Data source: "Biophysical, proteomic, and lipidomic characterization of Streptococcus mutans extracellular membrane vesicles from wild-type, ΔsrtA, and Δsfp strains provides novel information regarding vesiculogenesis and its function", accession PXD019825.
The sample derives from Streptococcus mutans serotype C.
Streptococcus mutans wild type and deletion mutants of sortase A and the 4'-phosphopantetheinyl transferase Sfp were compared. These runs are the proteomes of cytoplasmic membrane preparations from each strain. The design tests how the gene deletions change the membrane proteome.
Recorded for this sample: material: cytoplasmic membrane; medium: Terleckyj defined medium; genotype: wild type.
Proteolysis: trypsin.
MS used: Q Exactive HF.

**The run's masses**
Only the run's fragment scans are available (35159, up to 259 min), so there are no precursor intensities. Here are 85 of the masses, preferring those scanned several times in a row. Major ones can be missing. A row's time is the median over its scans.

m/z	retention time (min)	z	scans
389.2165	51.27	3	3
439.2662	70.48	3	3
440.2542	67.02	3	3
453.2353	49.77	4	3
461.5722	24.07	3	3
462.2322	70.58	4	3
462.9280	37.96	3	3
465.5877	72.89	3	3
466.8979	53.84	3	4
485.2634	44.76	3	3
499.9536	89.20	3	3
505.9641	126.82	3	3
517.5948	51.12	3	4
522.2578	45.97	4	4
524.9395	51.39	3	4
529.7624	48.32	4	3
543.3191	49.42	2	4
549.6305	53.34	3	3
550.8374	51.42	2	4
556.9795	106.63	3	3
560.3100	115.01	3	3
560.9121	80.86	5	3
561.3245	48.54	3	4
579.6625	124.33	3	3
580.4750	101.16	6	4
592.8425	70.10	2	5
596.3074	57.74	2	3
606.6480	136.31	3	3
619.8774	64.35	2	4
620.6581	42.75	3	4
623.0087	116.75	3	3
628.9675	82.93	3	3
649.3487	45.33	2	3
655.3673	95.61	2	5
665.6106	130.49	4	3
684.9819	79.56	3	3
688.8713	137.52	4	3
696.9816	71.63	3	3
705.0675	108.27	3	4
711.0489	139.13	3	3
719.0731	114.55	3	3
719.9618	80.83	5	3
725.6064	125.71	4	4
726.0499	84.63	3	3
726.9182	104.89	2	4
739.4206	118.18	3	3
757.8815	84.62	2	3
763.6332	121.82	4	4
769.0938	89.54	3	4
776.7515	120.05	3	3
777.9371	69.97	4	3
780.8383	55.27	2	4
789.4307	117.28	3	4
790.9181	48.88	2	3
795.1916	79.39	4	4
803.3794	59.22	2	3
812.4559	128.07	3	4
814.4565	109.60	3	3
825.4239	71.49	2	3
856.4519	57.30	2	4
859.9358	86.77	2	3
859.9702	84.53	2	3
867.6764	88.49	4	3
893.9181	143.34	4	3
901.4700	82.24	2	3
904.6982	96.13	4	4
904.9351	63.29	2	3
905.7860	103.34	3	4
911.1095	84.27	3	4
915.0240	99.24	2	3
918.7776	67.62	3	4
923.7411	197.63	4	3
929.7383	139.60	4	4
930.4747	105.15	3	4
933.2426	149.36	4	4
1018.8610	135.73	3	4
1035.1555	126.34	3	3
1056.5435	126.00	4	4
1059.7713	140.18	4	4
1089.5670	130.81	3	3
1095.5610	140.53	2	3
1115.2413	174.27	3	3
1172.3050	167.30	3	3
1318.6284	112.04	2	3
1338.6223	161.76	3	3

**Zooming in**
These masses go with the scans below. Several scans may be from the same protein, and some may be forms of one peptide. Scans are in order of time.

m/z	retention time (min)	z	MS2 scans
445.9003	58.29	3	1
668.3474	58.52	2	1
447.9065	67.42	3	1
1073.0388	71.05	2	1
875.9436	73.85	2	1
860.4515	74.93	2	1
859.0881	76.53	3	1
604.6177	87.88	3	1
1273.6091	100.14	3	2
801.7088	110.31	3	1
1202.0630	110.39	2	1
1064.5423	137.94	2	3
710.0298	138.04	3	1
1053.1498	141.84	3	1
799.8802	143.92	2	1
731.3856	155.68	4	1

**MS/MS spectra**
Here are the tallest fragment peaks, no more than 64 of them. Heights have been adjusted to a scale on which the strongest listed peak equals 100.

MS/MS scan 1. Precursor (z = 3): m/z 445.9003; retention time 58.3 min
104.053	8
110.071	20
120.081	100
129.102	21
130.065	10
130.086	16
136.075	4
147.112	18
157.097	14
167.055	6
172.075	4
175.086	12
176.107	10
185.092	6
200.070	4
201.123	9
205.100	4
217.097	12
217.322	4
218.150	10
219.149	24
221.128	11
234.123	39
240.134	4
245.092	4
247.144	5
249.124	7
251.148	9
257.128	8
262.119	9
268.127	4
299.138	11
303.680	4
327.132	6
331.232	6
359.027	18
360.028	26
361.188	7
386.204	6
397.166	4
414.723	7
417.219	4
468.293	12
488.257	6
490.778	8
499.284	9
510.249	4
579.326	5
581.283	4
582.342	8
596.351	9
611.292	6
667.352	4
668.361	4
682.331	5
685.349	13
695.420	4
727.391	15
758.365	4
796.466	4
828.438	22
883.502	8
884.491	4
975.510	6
Shortlist:
  NFVFTMQHLAK (99%)
Source protein: dTDP-4-dehydrorhamnose reductase (rmlD, O33664)
Labelled peaks:
  104.053 immonium M
  110.071 immonium H
  120.081 immonium F
  129.102 y(1)-H2O+
  130.086 y(1)-NH3+
  147.112 y(1)+
  201.123 y(2)-NH3+
  218.150 y(2)+
  219.149 int. FV-CO
  221.128 int. FT-CO
  234.123 a(2)+
  245.092 b(2)-NH3+
  247.144 int. FV
  249.124 int. FT
  251.148 int. HL
  262.119 b(2)+
  331.232 y(3)+
  361.188 b(3)+
  397.166 int. MQH
  414.723 y(7)++
  468.293 y(4)+
  488.257 y(8)++
  510.249 int. MQHL
  579.326 y(5)-NH3+
  596.351 y(5)+
  727.391 y(6)+
  828.438 y(7)+
  975.510 y(8)+

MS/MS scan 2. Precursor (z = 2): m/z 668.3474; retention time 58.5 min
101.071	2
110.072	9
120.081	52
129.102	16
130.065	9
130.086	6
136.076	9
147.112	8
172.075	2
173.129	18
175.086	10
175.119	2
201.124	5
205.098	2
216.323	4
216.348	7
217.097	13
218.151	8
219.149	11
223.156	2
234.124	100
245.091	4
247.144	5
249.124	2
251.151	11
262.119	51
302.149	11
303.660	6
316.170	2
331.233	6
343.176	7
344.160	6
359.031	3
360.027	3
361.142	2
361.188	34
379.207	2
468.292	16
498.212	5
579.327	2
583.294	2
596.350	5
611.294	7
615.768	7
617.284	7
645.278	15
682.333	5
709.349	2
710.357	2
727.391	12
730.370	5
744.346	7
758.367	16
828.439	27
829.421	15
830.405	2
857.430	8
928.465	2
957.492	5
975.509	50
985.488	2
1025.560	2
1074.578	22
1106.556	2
Same neutral mass as scan 1, at another charge and at about the same time. Recurring here: that scan's y(1)+, y(2)+, y(3)+, y(4)+, y(5)+, y(6)+, y(7)+ and y(8)+.
Shortlist:
  NFVFTMQHLAK (99%)
Source protein: dTDP-4-dehydrorhamnose reductase (rmlD, O33664)
Labelled peaks:
  101.071 immonium Q
  110.072 immonium H
  120.081 immonium F
  129.102 y(1)-H2O+
  130.086 y(1)-NH3+
  147.112 y(1)+
  201.124 y(2)-NH3+
  218.151 y(2)+
  219.149 int. FV-CO
  223.156 int. HL-CO
  234.124 a(2)+
  245.091 b(2)-NH3+
  247.144 int. FV
  249.124 int. FT
  251.151 int. HL
  262.119 b(2)+
  331.233 y(3)+
  343.176 b(3)-H2O+
  344.160 b(3)-NH3+
  361.188 b(3)+
  379.207 int. QHL
  468.292 y(4)+
  498.212 int. TMQH
  579.327 y(5)-NH3+
  596.350 y(5)+
  727.391 y(6)+
  828.439 y(7)+
  957.492 y(8)-H2O+
  975.509 y(8)+
  1074.578 y(9)+

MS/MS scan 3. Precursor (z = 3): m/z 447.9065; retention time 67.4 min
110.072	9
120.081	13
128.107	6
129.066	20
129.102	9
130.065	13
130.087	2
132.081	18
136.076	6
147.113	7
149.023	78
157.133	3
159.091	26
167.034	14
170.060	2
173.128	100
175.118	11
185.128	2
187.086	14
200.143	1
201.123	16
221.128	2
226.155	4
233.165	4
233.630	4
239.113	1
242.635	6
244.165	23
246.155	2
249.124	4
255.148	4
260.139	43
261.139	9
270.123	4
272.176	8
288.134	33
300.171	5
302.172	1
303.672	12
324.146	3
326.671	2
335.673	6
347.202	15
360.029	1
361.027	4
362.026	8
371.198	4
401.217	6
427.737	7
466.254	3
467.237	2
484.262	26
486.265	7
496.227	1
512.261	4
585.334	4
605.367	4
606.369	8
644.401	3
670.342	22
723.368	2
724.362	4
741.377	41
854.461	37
Shortlist:
  SLTWLAWHTAR (99%)
Source protein: DinB-like domain-containing protein (SMU_1615c, Q8DSY9)
Labelled peaks:
  110.072 immonium H
  157.133 int. LA-CO
  159.091 immonium W
  173.128 a(2)+
  175.118 y(1)+
  185.128 int. LA
  201.123 b(2)+
  233.630 y(4)-H2O++
  239.113 int. HT
  242.635 y(4)++
  246.155 y(2)+
  260.139 int. TW-CO
  270.123 int. TW-H2O
  272.176 int. WL-CO
  288.134 int. TW
  300.171 int. WL
  302.172 b(3)+
  324.146 int. WH
  326.671 y(5)-H2O++
  335.673 y(5)++
  347.202 y(3)+
  401.217 int. LTW
  427.737 y(7)++
  466.254 y(4)-H2O+
  467.237 y(4)-NH3+
  484.262 y(4)+
  496.227 int. AWHT
  512.261 y(8)-NH3++
  670.342 y(5)+
  723.368 y(6)-H2O+
  741.377 y(6)+
  854.461 y(7)+

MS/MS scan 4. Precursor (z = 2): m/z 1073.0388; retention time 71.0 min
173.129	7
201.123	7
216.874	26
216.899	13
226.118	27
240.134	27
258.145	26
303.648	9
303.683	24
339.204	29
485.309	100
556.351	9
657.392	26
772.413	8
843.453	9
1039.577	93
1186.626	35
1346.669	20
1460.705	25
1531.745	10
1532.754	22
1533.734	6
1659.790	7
Shortlist:
  GVTVEQANC[Carbamidomethyl]FPVADTAPQIK (99%)
Source protein: DinB-like domain-containing protein (SMU_1615c, Q8DSY9)
Labelled peaks:
  173.129 int. VT-CO
  201.123 int. VT
  226.118 int. PQ
  240.134 b(3)-H2O+
  258.145 b(3)+
  339.204 b(4)-H2O+
  485.309 y(4)+
  556.351 y(5)+
  657.392 y(6)+
  772.413 y(7)+
  843.453 y(8)+
  1039.577 y(10)+
  1186.626 y(11)+
  1346.669 y(12)+
  1460.705 y(13)+
  1531.745 y(14)+
  1659.790 y(15)+

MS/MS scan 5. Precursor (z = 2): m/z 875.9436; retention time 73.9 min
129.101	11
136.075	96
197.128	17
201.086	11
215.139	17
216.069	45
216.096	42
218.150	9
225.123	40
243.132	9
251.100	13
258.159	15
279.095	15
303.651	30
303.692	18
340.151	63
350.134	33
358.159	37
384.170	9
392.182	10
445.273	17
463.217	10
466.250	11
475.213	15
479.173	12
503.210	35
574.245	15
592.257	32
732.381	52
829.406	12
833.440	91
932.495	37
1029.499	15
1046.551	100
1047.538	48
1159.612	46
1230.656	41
Shortlist:
  ELDYAINVTGTENIAK (99%)
Source protein: dTDP-4-dehydrorhamnose reductase (rmlD, O33664)
Labelled peaks:
  129.101 y(1)-H2O+
  136.075 immonium Y
  215.139 a(2)+
  218.150 y(2)+
  225.123 b(2)-H2O+
  243.132 b(2)+
  251.100 int. DY-CO
  279.095 int. DY
  340.151 b(3)-H2O+
  350.134 int. DYA
  358.159 b(3)+
  445.273 y(4)+
  463.217 int. LDYA
  503.210 b(4)-H2O+
  574.245 b(5)-H2O+
  592.257 b(5)+
  732.381 y(7)+
  833.440 y(8)+
  932.495 y(9)+
  1029.499 y(10)-NH3+
  1046.551 y(10)+
  1159.612 y(11)+
  1230.656 y(12)+

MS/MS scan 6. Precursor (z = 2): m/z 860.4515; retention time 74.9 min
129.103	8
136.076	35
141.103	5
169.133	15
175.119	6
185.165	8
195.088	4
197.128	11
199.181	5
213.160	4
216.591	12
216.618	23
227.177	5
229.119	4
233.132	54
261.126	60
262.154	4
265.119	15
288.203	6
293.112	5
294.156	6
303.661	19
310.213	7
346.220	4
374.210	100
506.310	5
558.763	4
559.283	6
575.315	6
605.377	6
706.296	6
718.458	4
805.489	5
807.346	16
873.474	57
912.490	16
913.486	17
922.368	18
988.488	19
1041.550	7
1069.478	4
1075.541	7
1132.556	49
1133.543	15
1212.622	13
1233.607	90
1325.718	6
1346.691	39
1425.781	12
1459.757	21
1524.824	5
Shortlist:
  M[Oxidation]ILITGSN[Deamidated]GQLGTELR (99%)
Source protein: dTDP-4-dehydrorhamnose reductase (rmlD, O33664)
Labelled peaks:
  175.119 y(1)+
  197.128 b(2)-CH4SO+
  199.181 int. IL-CO
  227.177 int. IL
  233.132 a(2)+
  261.126 b(2)+
  288.203 y(2)+
  310.213 b(3)-CH4SO+
  346.220 a(3)+
  374.210 b(3)+
  575.315 y(5)+
  873.474 y(8)+
  1075.541 y(10)+
  1132.556 y(11)+
  1233.607 y(12)+
  1346.691 y(13)+

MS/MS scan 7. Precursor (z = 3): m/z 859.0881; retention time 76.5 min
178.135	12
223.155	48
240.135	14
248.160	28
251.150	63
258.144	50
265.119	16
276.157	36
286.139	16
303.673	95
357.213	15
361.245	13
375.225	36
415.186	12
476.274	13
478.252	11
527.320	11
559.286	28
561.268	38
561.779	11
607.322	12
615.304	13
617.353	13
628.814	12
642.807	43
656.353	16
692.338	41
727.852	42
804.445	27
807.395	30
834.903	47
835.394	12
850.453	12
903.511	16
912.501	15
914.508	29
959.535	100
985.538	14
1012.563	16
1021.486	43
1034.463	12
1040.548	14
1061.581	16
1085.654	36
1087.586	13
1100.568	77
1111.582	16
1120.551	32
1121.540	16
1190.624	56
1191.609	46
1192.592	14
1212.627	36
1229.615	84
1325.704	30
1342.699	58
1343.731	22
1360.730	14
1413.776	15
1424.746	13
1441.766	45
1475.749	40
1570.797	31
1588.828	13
Shortlist:
  HLLNERNEDYVAVDVAEMDITK at M+1 (90%)
Source protein: dTDP-4-dehydrorhamnose reductase (rmlD, O33664)
Labelled peaks:
  223.155 a(2)+
  248.160 y(2)+
  251.150 b(2)+
  286.139 int. AVD
  361.245 y(3)+
  415.186 int. DVAE
  476.274 y(4)+
  561.268 b(9)++
  607.322 b(5)+
  642.807 b(10)++
  692.338 b(11)++
  727.852 b(12)++
  807.395 y(7)+
  834.903 b(14)++
  1021.486 y(9)+
  1120.551 y(10)+
  1121.540 b(9)+
  1191.609 y(11)+
Probably co-isolated: KLDGIESAVVNLTTEK, charge 2, m/z 858.97; its peaks: y(2)+ 276.157, b(3)+ 357.213, y(4)+ 478.252, b(5)+ 527.320, y(7)+ 804.445, y(8)+ 903.511, b(10)+ 1012.563, y(10)+ 1061.581, y(11)+ 1190.624, y(13)+ 1360.730

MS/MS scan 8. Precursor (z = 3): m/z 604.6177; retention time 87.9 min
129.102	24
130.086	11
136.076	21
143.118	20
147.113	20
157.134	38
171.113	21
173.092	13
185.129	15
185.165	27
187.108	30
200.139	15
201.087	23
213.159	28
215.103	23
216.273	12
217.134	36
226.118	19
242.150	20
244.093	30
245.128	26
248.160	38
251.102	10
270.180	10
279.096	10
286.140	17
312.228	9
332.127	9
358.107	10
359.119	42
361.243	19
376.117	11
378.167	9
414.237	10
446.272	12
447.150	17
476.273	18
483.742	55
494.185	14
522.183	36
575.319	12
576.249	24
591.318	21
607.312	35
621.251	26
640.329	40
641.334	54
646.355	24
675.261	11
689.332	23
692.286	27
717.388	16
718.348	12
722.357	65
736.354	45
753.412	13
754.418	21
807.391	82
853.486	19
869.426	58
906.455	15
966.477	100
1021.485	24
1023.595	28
Shortlist:
  NEDYVAVDVAEMDITK (99%)
Source protein: dTDP-4-dehydrorhamnose reductase (rmlD, O33664)
Labelled peaks:
  129.102 y(1)-H2O+
  130.086 y(1)-NH3+
  136.076 immonium Y
  147.113 y(1)+
  244.093 b(2)+
  248.160 y(2)+
  270.180 int. VAV
  286.140 int. AVD
  332.127 int. AEM
  358.107 int. EMD-H2O
  359.119 b(3)+
  361.243 y(3)+
  376.117 int. EMD
  378.167 int. DYV
  476.273 y(4)+
  494.185 a(4)+
  522.183 b(4)+
  607.312 y(5)+
  621.251 b(5)+
  675.261 b(6)-NH3+
  692.286 b(6)+
  718.348 y(6)-H2O+
  736.354 y(6)+
  807.391 y(7)+
  906.455 y(8)+
  1021.485 y(9)+
Probably co-isolated: GSVPFMAELMK, charge 2, m/z 605.31; its peaks: y(5)+ 591.318, y(6)+ 722.357, y(7)+ 869.426, y(8)+ 966.477

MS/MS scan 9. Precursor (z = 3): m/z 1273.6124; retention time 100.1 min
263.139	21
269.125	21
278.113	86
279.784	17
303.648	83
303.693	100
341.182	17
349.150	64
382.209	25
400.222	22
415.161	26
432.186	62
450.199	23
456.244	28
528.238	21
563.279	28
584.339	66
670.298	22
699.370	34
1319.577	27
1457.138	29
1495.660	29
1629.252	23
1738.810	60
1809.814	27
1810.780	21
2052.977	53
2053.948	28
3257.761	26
Shortlist:
  YNATLVYISTDYVFDGEKPVGQEWEVDDKPDPK at M+1 (90%)
Source protein: dTDP-4-dehydrorhamnose reductase (rmlD, O33664)
Labelled peaks:
  263.139 int. VY
  278.113 b(2)+
  341.182 y(3)-H2O+
  349.150 b(3)+
  382.209 int. PVGQ
  432.186 b(4)-H2O+
  450.199 b(4)+
  456.244 y(4)+
  563.279 b(5)+
  584.339 y(5)+
  699.370 y(6)+
  1738.810 y(15)+
  2052.977 y(18)+

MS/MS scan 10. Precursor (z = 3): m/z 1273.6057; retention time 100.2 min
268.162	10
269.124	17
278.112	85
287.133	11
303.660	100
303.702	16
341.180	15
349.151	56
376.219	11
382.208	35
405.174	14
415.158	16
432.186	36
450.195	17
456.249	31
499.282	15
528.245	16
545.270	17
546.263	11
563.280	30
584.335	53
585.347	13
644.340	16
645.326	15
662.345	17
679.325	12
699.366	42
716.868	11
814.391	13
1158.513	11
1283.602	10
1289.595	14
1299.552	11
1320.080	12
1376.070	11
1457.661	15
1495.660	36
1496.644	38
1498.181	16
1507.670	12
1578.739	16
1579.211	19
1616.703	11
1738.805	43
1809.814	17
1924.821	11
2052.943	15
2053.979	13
Shortlist:
  YNATLVYISTDYVFDGEKPVGQEWEVDDKPDPK at M+1 (50%)
  YNATLVYISTDYVFDGEKPVGQ[Deamidated]EWEVDDKPDPK (15%)
  none of these (35%)
The extra dalton could be deamidation or an isotope peak.
Source protein: dTDP-4-dehydrorhamnose reductase (rmlD, O33664), if the peptide is right
Labelled peaks for the leading candidate:
  269.124 int. NAT-H2O
  278.112 b(2)+
  287.133 int. NAT
  341.180 y(3)-H2O+
  349.151 b(3)+
  376.219 int. LVY
  382.208 int. PVGQ
  432.186 b(4)-H2O+
  450.195 b(4)+
  456.249 y(4)+
  545.270 b(5)-H2O+
  546.263 b(5)-NH3+
  563.280 b(5)+
  584.335 y(5)+
  644.340 b(6)-H2O+
  645.326 b(6)-NH3+
  662.345 b(6)+
  679.325 y(11)++
  699.366 y(6)+
  814.391 y(7)+
  1578.739 y(27)++
  1738.805 y(15)+

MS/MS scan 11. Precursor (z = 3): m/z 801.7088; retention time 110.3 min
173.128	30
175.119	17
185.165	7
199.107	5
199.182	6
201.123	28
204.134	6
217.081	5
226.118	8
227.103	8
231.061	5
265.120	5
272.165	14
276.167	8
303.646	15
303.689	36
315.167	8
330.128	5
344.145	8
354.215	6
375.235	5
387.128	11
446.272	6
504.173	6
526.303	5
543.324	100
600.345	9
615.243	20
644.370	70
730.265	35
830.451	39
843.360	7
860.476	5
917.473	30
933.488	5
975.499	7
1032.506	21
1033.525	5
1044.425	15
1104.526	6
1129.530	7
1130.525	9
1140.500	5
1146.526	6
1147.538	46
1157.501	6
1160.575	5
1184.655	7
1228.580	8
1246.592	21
Shortlist:
  SLNPEC[Carbamidomethyl]LDDIVDDSWTPAVTR (99%)
Source protein: DinB-like domain-containing protein (SMU_1615c, Q8DSY9)
Labelled peaks:
  173.128 a(2)+
  175.119 y(1)+
  199.107 int. TP
  201.123 b(2)+
  227.103 int. PE
  231.061 int. DD
  272.165 y(5)++
  276.167 y(2)+
  315.167 b(3)+
  330.128 int. VDD
  344.145 int. LDD
  375.235 y(3)+
  446.272 y(4)+
  504.173 int. C[Carbamidomethyl]LDD
  526.303 y(5)-NH3+
  543.324 y(5)+
  615.243 int. PEC[Carbamidomethyl]LD
  644.370 y(6)+
  830.451 y(7)+
  917.473 y(8)+
  1032.506 y(9)+
  1044.425 b(9)+
  1129.530 y(10)-H2O+
  1130.525 y(10)-NH3+
  1140.500 b(10)-NH3+
  1147.538 y(10)+
  1157.501 b(10)+
  1228.580 y(11)-H2O+
  1246.592 y(11)+

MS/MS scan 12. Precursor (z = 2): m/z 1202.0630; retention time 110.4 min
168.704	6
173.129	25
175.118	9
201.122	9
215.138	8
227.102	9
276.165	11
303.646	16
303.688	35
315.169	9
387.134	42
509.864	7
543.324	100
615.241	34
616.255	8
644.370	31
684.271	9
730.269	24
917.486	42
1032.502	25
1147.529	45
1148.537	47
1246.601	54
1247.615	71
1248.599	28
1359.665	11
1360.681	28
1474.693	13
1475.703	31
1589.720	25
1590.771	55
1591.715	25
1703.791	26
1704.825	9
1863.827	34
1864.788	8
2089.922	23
The same neutral mass as scan 11, at another charge and at about the same time. Shared peaks include scan 11's y(1)+, y(2)+, y(5)+, y(6)+, y(8)+, y(9)+, y(10)+ and y(11)+.
Shortlist:
  SLNPEC[Carbamidomethyl]LDDIVDDSWTPAVTR (99%)
Source protein: DinB-like domain-containing protein (SMU_1615c, Q8DSY9)
Labelled peaks:
  173.129 a(2)+
  175.118 y(1)+
  201.122 b(2)+
  227.102 int. PE
  276.165 y(2)+
  315.169 b(3)+
  387.134 int. PEC[Carbamidomethyl]
  543.324 y(5)+
  615.241 int. PEC[Carbamidomethyl]LD
  644.370 y(6)+
  684.271 b(6)-NH3+
  730.269 int. PEC[Carbamidomethyl]LDD
  917.486 y(8)+
  1032.502 y(9)+
  1147.529 y(10)+
  1148.537 y(10)+ 13C
  1246.601 y(11)+
  1359.665 y(12)+
  1474.693 y(13)+
  1589.720 y(14)+

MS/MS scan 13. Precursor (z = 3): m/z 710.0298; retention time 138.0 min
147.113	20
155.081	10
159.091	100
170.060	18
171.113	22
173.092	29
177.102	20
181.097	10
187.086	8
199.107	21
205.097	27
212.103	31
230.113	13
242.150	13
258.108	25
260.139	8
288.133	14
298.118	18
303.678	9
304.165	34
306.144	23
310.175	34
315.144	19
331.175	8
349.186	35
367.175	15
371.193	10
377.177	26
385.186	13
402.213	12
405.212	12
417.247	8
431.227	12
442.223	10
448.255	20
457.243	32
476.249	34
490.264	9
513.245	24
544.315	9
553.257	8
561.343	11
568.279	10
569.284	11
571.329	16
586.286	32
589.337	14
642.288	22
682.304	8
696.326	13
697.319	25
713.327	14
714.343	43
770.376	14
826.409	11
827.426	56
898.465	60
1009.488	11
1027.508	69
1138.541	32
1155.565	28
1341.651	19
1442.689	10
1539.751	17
Shortlist:
  ATGFVIPTWQEALQEFYK (99%)
Source protein: dTDP-4-dehydrorhamnose reductase (rmlD, O33664)
Labelled peaks:
  147.113 y(1)+
  155.081 b(2)-H2O+
  159.091 immonium W
  171.113 int. PT-CO
  173.092 b(2)+
  177.102 int. GF-CO
  181.097 int. PT-H2O
  199.107 int. PT
  205.097 int. GF
  212.103 b(3)-H2O+
  230.113 b(3)+
  242.150 int. LQ
  258.108 int. QE
  260.139 int. TW-CO
  288.133 int. TW
  304.165 int. GFV
  306.144 int. TGF
  310.175 y(2)+
  315.144 int. WQ
  349.186 a(4)+
  367.175 int. PTW-H2O
  371.193 int. LQE
  377.177 b(4)+
  385.186 int. PTW
  405.212 y(6)-H2O++
  417.247 int. GFVI
  448.255 a(5)+
  457.243 y(3)+
  476.249 b(5)+
  513.245 int. PTWQ
  568.279 y(4)-H2O+
  569.284 y(9)-H2O++
  586.286 y(4)+
  589.337 b(6)+
  642.288 int. PTWQE
  697.319 y(5)-NH3+
  713.327 int. PTWQEA
  714.343 y(5)+
  770.376 y(12)++
  827.426 y(6)+
  898.465 y(7)+
  1009.488 y(8)-H2O+
  1027.508 y(8)+
  1138.541 y(9)-NH3+
  1155.565 y(9)+
  1341.651 y(10)+
  1442.689 y(11)+
  1539.751 y(12)+

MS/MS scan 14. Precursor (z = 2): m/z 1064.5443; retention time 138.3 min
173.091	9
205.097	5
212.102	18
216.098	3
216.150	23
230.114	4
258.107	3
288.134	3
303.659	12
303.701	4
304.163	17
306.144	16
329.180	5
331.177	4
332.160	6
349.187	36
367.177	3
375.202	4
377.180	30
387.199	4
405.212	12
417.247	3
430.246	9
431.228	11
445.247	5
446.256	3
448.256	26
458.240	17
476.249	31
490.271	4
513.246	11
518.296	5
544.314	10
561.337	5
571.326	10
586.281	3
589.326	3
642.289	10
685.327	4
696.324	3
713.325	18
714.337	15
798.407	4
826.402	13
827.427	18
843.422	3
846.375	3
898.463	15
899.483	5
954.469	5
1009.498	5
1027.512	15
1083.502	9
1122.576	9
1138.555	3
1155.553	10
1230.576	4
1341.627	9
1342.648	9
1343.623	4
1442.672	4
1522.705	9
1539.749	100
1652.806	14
The same neutral mass as scan 13, in a different charge state and at about the same time. The peaks in common include that scan's y(5)+, y(6)+, y(7)+, y(8)+, y(9)+, y(10)+, y(11)+ and y(12)+.
Shortlist:
  ATGFVIPTWQEALQEFYK (99%)
Source protein: dTDP-4-dehydrorhamnose reductase (rmlD, O33664)
Labelled peaks:
  173.091 b(2)+
  205.097 int. GF
  212.102 b(3)-H2O+
  230.114 b(3)+
  258.107 int. QE
  288.134 int. TW
  304.163 int. GFV
  306.144 int. TGF
  349.187 a(4)+
  377.180 b(4)+
  405.212 int. TGFV
  417.247 int. GFVI
  448.256 a(5)+
  458.240 b(5)-H2O+
  476.249 b(5)+
  513.246 int. PTWQ
  561.337 a(6)+
  571.326 b(6)-H2O+
  586.281 y(4)+
  589.326 b(6)+
  696.324 y(5)-H2O+
  713.325 y(11)-NH3++
  714.337 y(5)+
  827.427 y(6)+
  898.463 y(7)+
  1009.498 y(8)-H2O+
  1027.512 y(8)+
  1138.555 y(9)-NH3+
  1155.553 y(9)+
  1341.627 y(10)+
  1442.672 y(11)+
  1522.705 y(12)-NH3+
  1539.749 y(12)+
  1652.806 y(13)+

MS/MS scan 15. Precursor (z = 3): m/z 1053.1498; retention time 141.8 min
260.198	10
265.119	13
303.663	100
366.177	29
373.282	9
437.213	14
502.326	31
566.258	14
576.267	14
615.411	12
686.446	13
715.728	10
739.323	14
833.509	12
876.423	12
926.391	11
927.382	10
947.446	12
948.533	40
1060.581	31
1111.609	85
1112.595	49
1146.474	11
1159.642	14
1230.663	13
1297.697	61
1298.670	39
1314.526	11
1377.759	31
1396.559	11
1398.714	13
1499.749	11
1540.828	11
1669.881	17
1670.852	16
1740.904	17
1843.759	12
Shortlist:
  EYGYYHLSNDATEDTTWYDFALEILK (90%)
Source protein: dTDP-4-dehydrorhamnose reductase (rmlD, O33664)
Labelled peaks:
  260.198 y(2)+
  265.119 a(2)+
  373.282 y(3)+
  502.326 y(4)+
  615.411 y(5)+
  686.446 y(6)+
  833.509 y(7)+
  926.391 b(7)+
  948.533 y(8)+
  1111.609 y(9)+
  1297.697 y(10)+
  1396.559 b(12)-H2O+
  1398.714 y(11)+
  1499.749 y(12)+
  1843.759 b(16)-NH3+

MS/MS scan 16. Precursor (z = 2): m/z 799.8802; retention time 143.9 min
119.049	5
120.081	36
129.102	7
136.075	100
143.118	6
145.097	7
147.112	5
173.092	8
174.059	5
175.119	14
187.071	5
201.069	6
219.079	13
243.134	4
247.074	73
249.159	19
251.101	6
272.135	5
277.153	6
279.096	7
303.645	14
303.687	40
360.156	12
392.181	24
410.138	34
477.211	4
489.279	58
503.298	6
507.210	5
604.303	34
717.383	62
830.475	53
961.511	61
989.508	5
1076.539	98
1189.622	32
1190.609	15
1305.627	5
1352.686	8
Shortlist:
  MDYLDMLIDSLNR (99%)
Source protein: DinB-like domain-containing protein (SMU_1615c, Q8DSY9)
Labelled peaks:
  136.075 immonium Y
  175.119 y(1)+
  219.079 a(2)+
  247.074 b(2)+
  249.159 int. YL-CO
  251.101 int. DY-CO
  272.135 y(2)-NH3+
  277.153 int. YL
  279.096 int. DY
  360.156 int. LDM
  392.181 int. DYL
  410.138 b(3)+
  489.279 y(4)+
  507.210 int. DYLD
  604.303 y(5)+
  717.383 y(6)+
  830.475 y(7)+
  961.511 y(8)+
  1076.539 y(9)+
  1189.622 y(10)+
  1352.686 y(11)+

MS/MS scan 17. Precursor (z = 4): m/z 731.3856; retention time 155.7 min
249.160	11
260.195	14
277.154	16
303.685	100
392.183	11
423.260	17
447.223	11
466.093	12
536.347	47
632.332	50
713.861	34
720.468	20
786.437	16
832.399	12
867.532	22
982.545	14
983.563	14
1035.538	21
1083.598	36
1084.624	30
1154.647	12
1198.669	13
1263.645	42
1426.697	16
Shortlist:
  IKVDHLDDVLDYLNDATDFAILYLK (90%)
Source protein: DinB-like domain-containing protein (SMU_1615c, Q8DSY9)
Labelled peaks:
  249.160 int. YL-CO
  260.195 y(2)+
  277.154 int. YL
  423.260 y(3)+
  447.223 int. DFAI
  536.347 y(4)+
  632.332 b(11)++
  713.861 b(12)++
  720.468 y(6)+
  867.532 y(7)+
  982.545 y(8)+
  1035.538 b(9)+
  1083.598 y(9)+
  1154.647 y(10)+
  1263.645 b(11)+
  1426.697 b(12)+

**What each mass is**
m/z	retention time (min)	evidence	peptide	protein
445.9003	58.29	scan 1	NFVFTMQHLAK	rmlD
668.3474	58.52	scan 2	NFVFTMQHLAK	rmlD
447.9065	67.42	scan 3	SLTWLAWHTAR	DinB-like domain-containing protein (Q8DSY9)
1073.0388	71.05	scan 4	GVTVEQANC[Carbamidomethyl]FPVADTAPQIK	DinB-like domain-containing protein (Q8DSY9)
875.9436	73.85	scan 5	ELDYAINVTGTENIAK	rmlD
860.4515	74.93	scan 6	M[Oxidation]ILITGSN[Deamidated]GQLGTELR	rmlD
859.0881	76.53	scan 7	HLLNERNEDYVAVDVAEMDITK at M+1	rmlD
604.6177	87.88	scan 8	NEDYVAVDVAEMDITK	rmlD
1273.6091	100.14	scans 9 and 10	YNATLVYISTDYVFDGEKPVGQEWEVDDKPDPK at M+1	rmlD
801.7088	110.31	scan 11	SLNPEC[Carbamidomethyl]LDDIVDDSWTPAVTR	DinB-like domain-containing protein (Q8DSY9)
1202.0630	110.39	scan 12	SLNPEC[Carbamidomethyl]LDDIVDDSWTPAVTR	DinB-like domain-containing protein (Q8DSY9)
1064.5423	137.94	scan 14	ATGFVIPTWQEALQEFYK	rmlD
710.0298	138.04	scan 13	ATGFVIPTWQEALQEFYK	rmlD
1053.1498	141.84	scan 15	EYGYYHLSNDATEDTTWYDFALEILK	rmlD
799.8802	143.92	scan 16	MDYLDMLIDSLNR	DinB-like domain-containing protein (Q8DSY9)
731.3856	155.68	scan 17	IKVDHLDDVLDYLNDATDFAILYLK	DinB-like domain-containing protein (Q8DSY9)

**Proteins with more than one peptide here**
- Scans 1, 2, 5, 6, 7, 8, 9, 13, 14 and 15: 8 peptides of dTDP-4-dehydrorhamnose reductase (rmlD, O33664). These scans cover residues 1-38, 72-87, 92-124, 160-170, 204-229 and 262-279 of its 284 residues. Scan 10 may belong here too.
- Scans 3, 4, 11, 12, 16 and 17: 5 peptides of DinB-like domain-containing protein (SMU_1615c, Q8DSY9). These scans cover residues 1-13, 24-54 and 100-145 of its 174 residues.